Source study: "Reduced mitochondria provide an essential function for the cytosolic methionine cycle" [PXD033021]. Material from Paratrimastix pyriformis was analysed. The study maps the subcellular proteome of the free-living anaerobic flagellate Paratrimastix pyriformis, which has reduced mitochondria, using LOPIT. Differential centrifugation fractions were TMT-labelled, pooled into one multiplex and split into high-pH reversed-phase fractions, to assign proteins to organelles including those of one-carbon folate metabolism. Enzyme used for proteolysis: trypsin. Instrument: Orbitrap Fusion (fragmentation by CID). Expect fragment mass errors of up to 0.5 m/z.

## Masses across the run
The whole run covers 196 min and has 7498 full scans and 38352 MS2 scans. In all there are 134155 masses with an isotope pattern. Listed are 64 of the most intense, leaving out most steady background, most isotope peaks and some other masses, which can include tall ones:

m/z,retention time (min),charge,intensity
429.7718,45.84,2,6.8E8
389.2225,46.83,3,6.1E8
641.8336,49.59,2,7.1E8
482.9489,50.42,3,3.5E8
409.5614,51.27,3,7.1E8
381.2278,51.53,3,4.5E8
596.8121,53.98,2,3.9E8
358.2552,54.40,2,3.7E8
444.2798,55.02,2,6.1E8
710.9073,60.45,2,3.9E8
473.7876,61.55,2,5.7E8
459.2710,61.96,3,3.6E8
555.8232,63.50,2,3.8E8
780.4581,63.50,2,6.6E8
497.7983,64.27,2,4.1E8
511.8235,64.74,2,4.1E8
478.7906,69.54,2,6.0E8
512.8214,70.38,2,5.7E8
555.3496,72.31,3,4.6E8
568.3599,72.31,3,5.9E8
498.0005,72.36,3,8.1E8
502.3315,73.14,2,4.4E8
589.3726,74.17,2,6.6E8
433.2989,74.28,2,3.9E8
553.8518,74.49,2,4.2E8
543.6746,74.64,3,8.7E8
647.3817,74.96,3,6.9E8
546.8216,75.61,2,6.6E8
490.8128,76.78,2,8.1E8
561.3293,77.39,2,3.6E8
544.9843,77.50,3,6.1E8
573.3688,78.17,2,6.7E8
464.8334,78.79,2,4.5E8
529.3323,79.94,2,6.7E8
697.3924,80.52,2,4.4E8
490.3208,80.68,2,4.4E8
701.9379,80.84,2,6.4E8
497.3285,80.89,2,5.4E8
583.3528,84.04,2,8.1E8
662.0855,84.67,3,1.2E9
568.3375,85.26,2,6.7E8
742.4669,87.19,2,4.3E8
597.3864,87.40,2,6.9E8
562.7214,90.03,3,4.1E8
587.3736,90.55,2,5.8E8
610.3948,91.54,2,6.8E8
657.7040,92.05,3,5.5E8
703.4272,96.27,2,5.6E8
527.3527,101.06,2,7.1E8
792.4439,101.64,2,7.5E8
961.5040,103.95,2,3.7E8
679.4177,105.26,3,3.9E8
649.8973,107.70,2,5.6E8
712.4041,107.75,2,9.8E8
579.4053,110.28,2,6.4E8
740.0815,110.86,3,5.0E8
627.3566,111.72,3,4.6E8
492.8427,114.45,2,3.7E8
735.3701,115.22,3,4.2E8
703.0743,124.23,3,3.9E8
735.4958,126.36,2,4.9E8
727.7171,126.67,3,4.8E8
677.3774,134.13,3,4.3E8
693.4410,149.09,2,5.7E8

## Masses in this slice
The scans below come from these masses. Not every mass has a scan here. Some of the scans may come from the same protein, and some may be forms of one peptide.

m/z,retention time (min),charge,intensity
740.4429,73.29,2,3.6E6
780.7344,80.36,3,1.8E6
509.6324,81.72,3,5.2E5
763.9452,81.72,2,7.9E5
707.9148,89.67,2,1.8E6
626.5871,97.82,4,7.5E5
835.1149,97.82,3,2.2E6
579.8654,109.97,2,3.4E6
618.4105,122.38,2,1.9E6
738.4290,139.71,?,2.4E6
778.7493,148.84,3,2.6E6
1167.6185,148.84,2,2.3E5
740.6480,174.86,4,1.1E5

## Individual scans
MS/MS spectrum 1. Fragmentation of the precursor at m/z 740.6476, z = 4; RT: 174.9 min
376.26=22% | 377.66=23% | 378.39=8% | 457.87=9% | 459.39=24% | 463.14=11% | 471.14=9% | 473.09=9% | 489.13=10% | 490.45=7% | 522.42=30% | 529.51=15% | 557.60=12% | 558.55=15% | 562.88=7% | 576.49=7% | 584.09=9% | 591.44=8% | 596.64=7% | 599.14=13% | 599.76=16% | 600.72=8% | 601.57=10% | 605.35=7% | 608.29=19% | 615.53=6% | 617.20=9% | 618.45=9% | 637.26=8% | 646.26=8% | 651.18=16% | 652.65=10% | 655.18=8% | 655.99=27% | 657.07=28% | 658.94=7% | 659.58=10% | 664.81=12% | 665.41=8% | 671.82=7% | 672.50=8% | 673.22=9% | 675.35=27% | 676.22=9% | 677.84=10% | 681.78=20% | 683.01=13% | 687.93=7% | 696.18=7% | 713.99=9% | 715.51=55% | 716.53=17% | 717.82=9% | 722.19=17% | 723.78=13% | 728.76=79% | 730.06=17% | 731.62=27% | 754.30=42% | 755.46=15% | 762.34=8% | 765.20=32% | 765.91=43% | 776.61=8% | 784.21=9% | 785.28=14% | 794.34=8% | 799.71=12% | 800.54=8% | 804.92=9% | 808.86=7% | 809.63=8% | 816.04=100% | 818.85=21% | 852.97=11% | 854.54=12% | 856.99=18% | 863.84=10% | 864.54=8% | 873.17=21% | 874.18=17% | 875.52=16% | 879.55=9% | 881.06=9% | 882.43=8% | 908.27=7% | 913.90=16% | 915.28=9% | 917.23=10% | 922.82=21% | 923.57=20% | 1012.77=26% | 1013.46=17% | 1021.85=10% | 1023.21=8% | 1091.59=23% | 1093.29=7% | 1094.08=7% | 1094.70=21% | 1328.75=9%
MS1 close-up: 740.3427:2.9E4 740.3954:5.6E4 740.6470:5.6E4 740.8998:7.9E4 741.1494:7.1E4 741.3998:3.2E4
Peptide matches: unassigned

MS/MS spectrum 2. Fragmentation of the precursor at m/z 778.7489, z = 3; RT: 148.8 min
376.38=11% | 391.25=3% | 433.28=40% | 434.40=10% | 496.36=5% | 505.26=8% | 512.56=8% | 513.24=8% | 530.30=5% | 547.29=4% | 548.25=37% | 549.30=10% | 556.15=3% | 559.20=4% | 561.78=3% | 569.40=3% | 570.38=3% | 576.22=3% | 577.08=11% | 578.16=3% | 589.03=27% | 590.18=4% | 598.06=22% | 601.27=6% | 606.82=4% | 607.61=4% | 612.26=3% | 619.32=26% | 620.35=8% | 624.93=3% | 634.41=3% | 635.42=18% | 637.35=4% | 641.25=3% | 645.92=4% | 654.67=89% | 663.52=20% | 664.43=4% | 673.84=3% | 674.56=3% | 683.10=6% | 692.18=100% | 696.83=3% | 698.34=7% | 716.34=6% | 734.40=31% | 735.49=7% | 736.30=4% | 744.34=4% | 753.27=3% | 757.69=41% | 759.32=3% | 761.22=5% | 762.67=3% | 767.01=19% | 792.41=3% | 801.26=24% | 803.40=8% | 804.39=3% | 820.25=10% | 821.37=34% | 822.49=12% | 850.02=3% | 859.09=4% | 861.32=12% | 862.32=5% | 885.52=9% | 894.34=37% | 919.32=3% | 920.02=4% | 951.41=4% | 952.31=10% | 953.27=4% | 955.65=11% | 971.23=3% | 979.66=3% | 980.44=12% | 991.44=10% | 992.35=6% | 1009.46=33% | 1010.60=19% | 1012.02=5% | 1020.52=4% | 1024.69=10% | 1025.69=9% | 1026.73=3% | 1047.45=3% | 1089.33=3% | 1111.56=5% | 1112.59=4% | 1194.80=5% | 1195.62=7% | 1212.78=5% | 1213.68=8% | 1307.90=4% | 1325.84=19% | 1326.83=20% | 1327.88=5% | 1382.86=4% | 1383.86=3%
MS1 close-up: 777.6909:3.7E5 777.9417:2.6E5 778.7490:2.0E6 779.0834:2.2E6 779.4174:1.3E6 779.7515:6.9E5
Peptide matches:
1. (tmt)-LLLEYYSTIGMSDADGK(tmt), high
Explained peaks: 376.38 [y1 +K(tmt)]; 433.28 [y2 +G]; 548.25 [y3 +D]; 619.32 [y4 +A]; 734.40 [y5 +D]; 821.37 [y6 +S]; 952.31 [y7 +M]; 1009.46 [y8 +G]; 505.26 [y8(2+)]; 561.78 [y9(2+) +I]; 612.26 [y10(2+) +T]; 569.40 [b3 +(tmt)-LLL]; 1024.69 [b6 +EYY]; 1111.56 [b7 +S]; 1212.78 [b8 +T]; 606.82 [b8(2+)]; 1325.84 [b9 +I]; 663.52 [b9(2+)]; 1382.86 [b10 +G]; 692.18 [b10(2+)]; 757.69 [b11(2+) +M]; 801.26 [b12(2+) +S]; 894.34 [b14(2+) +DA]; 951.41 [b15(2+) +D]; 980.44 [b16(2+) +G]; 530.30 [y3-H2O]; 716.34 [y5-H2O]; 803.40 [y6-H2O]; 991.44 [y8-H2O]; 598.06 [b8-H2O(2+)]; 654.67 [b9-H2O(2+)]; 434.40 [y2+i]; 549.30 [y3+i]; 620.35 [y4+i]; 735.49 [y5+i]; 822.49 [y6+i]; 953.27 [y7+i]; 992.35 [y8-H2O+i]; 1010.60 [y8+i]; 1112.59 [b7+i]; 1326.83 [b9+i]; 1383.86 [b10+i]

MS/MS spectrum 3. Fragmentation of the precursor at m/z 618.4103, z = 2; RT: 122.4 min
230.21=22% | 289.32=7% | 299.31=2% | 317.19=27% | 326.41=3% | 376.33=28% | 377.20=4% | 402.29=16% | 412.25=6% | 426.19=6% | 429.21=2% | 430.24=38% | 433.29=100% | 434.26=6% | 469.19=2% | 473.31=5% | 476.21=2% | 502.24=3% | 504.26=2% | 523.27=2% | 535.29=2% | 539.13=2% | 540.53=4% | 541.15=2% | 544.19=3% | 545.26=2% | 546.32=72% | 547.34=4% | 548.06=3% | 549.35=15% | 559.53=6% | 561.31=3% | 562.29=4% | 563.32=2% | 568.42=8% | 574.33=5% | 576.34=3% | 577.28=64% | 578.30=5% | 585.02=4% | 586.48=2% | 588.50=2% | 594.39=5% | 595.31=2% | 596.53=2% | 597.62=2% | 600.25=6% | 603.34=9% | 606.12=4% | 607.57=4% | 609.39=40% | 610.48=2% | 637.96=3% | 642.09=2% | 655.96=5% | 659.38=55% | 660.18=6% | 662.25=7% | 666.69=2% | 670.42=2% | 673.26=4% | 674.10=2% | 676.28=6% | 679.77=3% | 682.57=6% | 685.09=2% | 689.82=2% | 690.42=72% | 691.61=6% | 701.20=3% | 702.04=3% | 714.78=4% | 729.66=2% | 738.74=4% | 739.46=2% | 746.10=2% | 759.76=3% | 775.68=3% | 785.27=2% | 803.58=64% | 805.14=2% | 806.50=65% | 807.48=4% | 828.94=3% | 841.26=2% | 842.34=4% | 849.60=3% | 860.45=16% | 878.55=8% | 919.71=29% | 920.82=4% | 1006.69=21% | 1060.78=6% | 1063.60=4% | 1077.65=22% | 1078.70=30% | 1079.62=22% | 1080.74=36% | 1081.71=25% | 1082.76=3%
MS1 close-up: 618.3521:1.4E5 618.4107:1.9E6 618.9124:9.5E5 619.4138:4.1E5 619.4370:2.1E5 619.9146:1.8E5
Peptide matches:
1. (tmt)-SLFLLGK(tmt), high
Explained peaks: 376.33 [y1 +K(tmt)]; 433.29 [y2 +G]; 546.32 [y3 +L]; 659.38 [y4 +L]; 806.50 [y5 +F]; 919.71 [y6 +L]; 317.19 [b1 +(tmt)-S]; 430.24 [b2 +L]; 577.28 [b3 +F]; 690.42 [b4 +L]; 803.58 [b5 +L]; 860.45 [b6 +G]; 412.25 [b2-H2O]; 402.29 [a2]; 549.35 [a3]; 609.39 [precursor-H2O(2+)]; 377.20 [y1+i]; 434.26 [y2+i]; 547.34 [y3+i]; 578.30 [b3+i]; 691.61 [b4+i]; 807.48 [y5+i]; 920.82 [y6+i]

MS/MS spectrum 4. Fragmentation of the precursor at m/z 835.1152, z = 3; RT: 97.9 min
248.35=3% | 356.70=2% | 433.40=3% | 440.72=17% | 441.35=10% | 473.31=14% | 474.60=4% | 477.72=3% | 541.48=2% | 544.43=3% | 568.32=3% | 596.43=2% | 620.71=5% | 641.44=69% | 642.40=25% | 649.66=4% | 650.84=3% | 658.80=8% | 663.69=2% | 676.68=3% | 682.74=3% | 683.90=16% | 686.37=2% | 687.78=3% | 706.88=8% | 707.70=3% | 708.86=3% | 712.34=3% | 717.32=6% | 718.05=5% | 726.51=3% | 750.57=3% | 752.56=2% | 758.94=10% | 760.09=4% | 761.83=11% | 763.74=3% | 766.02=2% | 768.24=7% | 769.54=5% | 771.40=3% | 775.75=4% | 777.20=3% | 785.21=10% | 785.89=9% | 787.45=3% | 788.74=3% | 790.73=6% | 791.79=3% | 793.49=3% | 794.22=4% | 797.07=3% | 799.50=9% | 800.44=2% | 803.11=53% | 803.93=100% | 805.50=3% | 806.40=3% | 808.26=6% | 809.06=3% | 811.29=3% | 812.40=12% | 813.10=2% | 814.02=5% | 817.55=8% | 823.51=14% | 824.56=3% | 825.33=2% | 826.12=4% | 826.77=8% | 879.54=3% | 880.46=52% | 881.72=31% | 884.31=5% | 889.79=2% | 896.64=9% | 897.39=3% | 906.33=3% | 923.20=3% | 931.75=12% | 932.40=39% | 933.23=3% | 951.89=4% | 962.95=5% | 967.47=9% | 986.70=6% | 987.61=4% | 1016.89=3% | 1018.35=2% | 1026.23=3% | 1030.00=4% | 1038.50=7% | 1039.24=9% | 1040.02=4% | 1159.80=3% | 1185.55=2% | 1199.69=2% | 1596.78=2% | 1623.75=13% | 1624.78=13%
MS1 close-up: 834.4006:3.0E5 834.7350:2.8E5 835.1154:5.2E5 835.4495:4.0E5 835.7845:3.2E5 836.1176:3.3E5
Peptide matches:
1. (tmt)-IMADGSYAPQTSTAPAAPAPK(tmt), high
Explained peaks: 473.31 [y2 +PK(tmt)]; 544.43 [y3 +A]; 641.44 [y4 +P]; 712.34 [y5 +A]; 356.70 [y5(2+)]; 880.46 [y7 +PA]; 440.72 [y7(2+)]; 717.32 [b5]; 967.47 [b7 +SY]; 1038.50 [b8 +A]; 1623.75 [b14]; 812.40 [b14(2+)]; 896.64 [b16(2+) +PA]; 932.40 [b17(2+) +A]; 642.40 [y4+i]; 1624.78 [b14+i]

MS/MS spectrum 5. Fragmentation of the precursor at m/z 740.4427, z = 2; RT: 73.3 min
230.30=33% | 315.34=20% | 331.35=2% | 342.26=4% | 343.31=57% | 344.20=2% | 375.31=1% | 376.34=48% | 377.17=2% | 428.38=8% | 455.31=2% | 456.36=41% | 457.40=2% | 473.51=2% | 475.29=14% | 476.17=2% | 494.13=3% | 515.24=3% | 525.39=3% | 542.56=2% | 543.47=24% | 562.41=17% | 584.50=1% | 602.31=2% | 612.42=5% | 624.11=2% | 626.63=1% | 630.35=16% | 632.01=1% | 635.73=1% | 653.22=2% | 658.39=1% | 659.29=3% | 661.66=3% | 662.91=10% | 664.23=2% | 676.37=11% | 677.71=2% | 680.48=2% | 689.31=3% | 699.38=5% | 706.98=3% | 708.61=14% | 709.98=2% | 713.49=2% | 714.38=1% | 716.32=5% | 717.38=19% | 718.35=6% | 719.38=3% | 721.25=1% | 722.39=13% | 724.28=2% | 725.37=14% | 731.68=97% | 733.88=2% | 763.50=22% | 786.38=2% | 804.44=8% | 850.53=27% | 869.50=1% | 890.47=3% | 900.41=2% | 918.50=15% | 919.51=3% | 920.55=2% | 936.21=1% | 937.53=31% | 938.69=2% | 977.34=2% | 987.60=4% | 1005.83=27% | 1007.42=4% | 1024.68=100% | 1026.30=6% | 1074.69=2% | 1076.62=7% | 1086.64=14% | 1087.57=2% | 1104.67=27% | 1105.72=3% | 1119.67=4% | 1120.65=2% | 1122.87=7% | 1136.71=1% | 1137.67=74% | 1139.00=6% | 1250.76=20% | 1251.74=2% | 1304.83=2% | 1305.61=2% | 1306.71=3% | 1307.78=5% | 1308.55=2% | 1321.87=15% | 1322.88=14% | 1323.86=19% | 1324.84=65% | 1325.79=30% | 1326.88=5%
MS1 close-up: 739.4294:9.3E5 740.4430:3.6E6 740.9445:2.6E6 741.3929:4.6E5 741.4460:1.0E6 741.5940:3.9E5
Peptide matches:
1. (tmt)-LISSSSNSVK(tmt), high
Explained peaks: 376.34 [y1 +K(tmt)]; 475.29 [y2 +V]; 562.41 [y3 +S]; 676.37 [y4 +N]; 763.50 [y5 +S]; 850.53 [y6 +S]; 937.53 [y7 +S]; 1024.68 [y8 +S]; 1137.67 [y9 +I]; 343.31 [b1 +(tmt)-L]; 456.36 [b2 +I]; 543.47 [b3 +S]; 630.35 [b4 +S]; 717.38 [b5 +S]; 804.44 [b6 +S]; 918.50 [b7 +N]; 1104.67 [b9 +SV]; 1119.67 [y9-H2O]; 525.39 [b3-H2O]; 612.42 [b4-H2O]; 699.38 [b5-H2O]; 987.60 [b8-H2O]; 1086.64 [b9-H2O]; 315.34 [a1]; 428.38 [a2]; 1076.62 [a9]; 731.68 [precursor-H2O(2+)]; 377.17 [y1+i]; 476.17 [y2+i]; 718.35 [b5+i]; 938.69 [y7+i]; 1105.72 [b9+i]

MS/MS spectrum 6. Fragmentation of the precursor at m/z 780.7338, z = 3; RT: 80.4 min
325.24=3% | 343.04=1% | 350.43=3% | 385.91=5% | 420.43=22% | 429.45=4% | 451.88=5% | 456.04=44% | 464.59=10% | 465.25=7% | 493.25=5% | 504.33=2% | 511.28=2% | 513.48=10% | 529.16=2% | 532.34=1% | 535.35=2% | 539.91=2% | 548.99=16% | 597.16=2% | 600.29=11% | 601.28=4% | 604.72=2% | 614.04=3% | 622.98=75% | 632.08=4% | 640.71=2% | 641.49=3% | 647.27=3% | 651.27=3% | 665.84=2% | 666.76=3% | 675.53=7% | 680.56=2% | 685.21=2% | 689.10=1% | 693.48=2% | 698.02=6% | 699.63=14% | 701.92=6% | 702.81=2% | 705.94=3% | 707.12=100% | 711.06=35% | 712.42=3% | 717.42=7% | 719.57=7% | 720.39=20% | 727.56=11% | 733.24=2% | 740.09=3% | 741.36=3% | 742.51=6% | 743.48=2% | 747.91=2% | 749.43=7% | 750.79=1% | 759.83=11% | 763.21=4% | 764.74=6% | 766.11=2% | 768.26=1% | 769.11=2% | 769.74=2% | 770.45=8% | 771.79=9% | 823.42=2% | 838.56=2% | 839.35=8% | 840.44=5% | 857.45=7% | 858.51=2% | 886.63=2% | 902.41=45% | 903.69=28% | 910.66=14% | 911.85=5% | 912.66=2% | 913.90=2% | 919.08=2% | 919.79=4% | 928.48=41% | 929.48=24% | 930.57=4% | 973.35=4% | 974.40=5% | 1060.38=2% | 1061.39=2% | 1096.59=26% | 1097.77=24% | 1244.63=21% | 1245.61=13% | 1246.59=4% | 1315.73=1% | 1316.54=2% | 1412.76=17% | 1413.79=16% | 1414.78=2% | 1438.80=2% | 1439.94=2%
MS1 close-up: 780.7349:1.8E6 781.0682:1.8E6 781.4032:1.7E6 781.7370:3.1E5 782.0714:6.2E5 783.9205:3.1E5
Peptide matches:
1. (tmt)-PTTAVASAPAPSSAPSADEVER, high
Explained peaks: 647.27 [y5]; 902.41 [y8 +PSA]; 973.35 [y9 +A]; 1060.38 [y10 +S]; 1244.63 [y12 +PS]; 622.98 [y12(2+)]; 1412.76 [y14 +PA]; 707.12 [y14(2+)]; 600.29 [b4]; 699.63 [b5 +V]; 770.45 [b6 +A]; 857.45 [b7 +S]; 928.48 [b8 +A]; 513.48 [b9(2+) +P]; 1096.59 [b10 +A]; 548.99 [b10(2+)]; 1438.80 [b14]; 839.35 [b7-H2O]; 910.66 [b8-H2O]; 711.06 [b14-H2O(2+)]; 759.83 [b15-H2O(2+) or b15-NH3(2+)]; 601.28 [b4+i]; 840.44 [b7-H2O+i]; 858.51 [b7+i]; 911.85 [b8-H2O+i]; 929.48 [b8+i]; 1061.39 [y10+i]; 1245.61 [y12+i]; 1413.79 [y14+i]; 1439.94 [b14+i]

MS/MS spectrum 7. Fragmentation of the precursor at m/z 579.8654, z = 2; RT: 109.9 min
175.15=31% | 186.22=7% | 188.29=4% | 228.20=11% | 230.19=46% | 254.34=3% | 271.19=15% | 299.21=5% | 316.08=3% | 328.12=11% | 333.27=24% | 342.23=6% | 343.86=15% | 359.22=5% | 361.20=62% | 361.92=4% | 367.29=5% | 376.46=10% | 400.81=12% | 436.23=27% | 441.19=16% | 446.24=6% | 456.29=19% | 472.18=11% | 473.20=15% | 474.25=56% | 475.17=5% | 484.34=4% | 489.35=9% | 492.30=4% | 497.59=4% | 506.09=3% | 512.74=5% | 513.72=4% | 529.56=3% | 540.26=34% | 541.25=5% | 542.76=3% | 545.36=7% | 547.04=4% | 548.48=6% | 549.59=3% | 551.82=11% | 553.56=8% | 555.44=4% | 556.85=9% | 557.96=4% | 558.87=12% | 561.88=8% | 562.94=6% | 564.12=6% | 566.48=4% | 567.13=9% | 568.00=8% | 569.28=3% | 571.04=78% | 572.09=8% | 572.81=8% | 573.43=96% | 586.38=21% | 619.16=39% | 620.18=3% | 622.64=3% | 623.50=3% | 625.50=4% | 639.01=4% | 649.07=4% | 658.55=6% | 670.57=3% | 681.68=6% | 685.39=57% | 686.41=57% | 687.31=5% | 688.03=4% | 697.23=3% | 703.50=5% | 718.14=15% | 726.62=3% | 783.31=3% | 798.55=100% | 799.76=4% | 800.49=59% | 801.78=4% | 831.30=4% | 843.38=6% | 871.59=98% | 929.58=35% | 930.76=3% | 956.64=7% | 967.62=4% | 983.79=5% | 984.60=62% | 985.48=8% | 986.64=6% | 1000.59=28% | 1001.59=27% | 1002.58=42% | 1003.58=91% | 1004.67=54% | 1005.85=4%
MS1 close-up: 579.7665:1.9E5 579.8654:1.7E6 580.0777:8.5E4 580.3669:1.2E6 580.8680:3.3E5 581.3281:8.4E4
Peptide matches:
1. (tmt)-MLVINALR, high
Explained peaks: 175.15 [y1 +R]; 359.22 [y3 +AL]; 473.20 [y4 +N]; 586.38 [y5 +I]; 685.39 [y6 +V]; 798.55 [y7 +L]; 361.20 [b1 +(tmt)-M]; 474.25 [b2 +L]; 573.43 [b3 +V]; 800.49 [b5 +IN]; 871.59 [b6 +A]; 984.60 [b7 +L]; 271.19 [y2-NH3]; 342.23 [y3-NH3]; 555.44 [b3-H2O]; 967.62 [b7-NH3]; 333.27 [a1]; 446.24 [a2]; 545.36 [a3]; 956.64 [a7]; 456.29 [b2-H2O or y4-NH3]; 571.04 [precursor-H2O(2+)]; 475.17 [b2+i]; 985.48 [b7+i]

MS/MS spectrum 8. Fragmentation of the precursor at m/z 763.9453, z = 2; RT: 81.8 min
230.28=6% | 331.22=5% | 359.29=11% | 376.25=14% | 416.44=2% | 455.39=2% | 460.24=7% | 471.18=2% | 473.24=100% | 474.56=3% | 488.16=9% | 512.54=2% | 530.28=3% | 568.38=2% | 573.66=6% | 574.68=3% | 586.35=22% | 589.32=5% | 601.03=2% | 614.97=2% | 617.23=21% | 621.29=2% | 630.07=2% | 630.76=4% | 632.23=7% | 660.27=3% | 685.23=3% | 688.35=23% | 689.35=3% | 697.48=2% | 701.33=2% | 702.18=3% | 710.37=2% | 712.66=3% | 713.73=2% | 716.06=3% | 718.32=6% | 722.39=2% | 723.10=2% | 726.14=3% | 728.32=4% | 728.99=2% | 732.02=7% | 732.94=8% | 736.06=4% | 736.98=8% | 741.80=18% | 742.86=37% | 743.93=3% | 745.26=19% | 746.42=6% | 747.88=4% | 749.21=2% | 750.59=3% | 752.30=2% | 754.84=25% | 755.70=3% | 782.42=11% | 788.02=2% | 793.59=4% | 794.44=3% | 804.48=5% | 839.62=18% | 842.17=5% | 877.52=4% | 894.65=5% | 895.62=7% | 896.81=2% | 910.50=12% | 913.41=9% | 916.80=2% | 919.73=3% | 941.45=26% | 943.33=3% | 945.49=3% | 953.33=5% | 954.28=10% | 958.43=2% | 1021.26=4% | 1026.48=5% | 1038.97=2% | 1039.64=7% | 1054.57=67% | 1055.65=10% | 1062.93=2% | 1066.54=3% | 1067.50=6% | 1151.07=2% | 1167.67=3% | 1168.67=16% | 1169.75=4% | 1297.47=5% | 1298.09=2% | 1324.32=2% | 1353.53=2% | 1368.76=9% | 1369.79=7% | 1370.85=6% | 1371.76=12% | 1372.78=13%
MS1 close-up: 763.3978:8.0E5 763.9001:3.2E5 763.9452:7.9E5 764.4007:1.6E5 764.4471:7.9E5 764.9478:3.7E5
Peptide matches:
1. (tmt)-EEEAGPVLPK(tmt), high
Explained peaks: 376.25 [y1 +K(tmt)]; 473.24 [y2 +P]; 586.35 [y3 +L]; 782.42 [y5 +PV]; 839.62 [y6 +G]; 910.50 [y7 +A]; 1039.64 [y8 +E]; 1168.67 [y9 +E]; 488.16 [b2 +(tmt)-EE]; 617.23 [b3 +E]; 688.35 [b4 +A]; 745.26 [b5 +G]; 941.45 [b7 +PV]; 1054.57 [b8 +L]; 568.38 [y3-H2O]; 331.22 [a1]; 460.24 [a2]; 589.32 [a3]; 660.27 [a4]; 913.41 [a7]; 359.29 [b1 or y1-NH3]; 754.84 [precursor-H2O(2+)]; 689.35 [b4+i]; 746.42 [b5+i]; 1055.65 [b8+i]; 1169.75 [y9+i]

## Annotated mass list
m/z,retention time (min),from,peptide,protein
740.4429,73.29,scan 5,(tmt)-LISSSSNSVK(tmt),Coatomer subunit beta (A0ABQ8US33)
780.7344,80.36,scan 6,(tmt)-PTTAVASAPAPSSAPSADEVER,Coatomer subunit beta (A0ABQ8US33)
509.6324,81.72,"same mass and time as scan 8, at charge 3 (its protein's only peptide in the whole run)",(tmt)-EEEAGPVLPK(tmt),FYR N-terminal domain-containing protein (A0ABQ8U5L4) (rests on one peptide)
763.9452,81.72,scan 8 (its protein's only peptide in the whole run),(tmt)-EEEAGPVLPK(tmt),FYR N-terminal domain-containing protein (A0ABQ8U5L4) (rests on one peptide)
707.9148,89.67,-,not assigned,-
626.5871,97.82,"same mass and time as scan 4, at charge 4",(tmt)-IMADGSYAPQTSTAPAAPAPK(tmt),Coatomer subunit beta (A0ABQ8US33)
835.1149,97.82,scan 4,(tmt)-IMADGSYAPQTSTAPAAPAPK(tmt),Coatomer subunit beta (A0ABQ8US33)
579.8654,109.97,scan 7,(tmt)-MLVINALR,Coatomer subunit beta (A0ABQ8US33)
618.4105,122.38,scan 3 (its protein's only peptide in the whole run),(tmt)-SLFLLGK(tmt),Bardet-Biedl syndrome 4 protein (A0ABQ8UJ84) (rests on one peptide)
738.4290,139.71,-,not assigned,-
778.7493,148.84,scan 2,(tmt)-LLLEYYSTIGMSDADGK(tmt),Coatomer subunit beta (A0ABQ8US33)
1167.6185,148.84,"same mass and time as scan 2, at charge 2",(tmt)-LLLEYYSTIGMSDADGK(tmt),Coatomer subunit beta (A0ABQ8US33)
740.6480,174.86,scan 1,not assigned,-

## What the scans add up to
- Scans 2, 4, 5, 6 and 7: 5 peptides of Coatomer subunit beta (PAPYR_2611, A0ABQ8US33). These scans cover residues 62-78, 237-246, 367-388, 396-403 and 528-548 of its 1014 residues.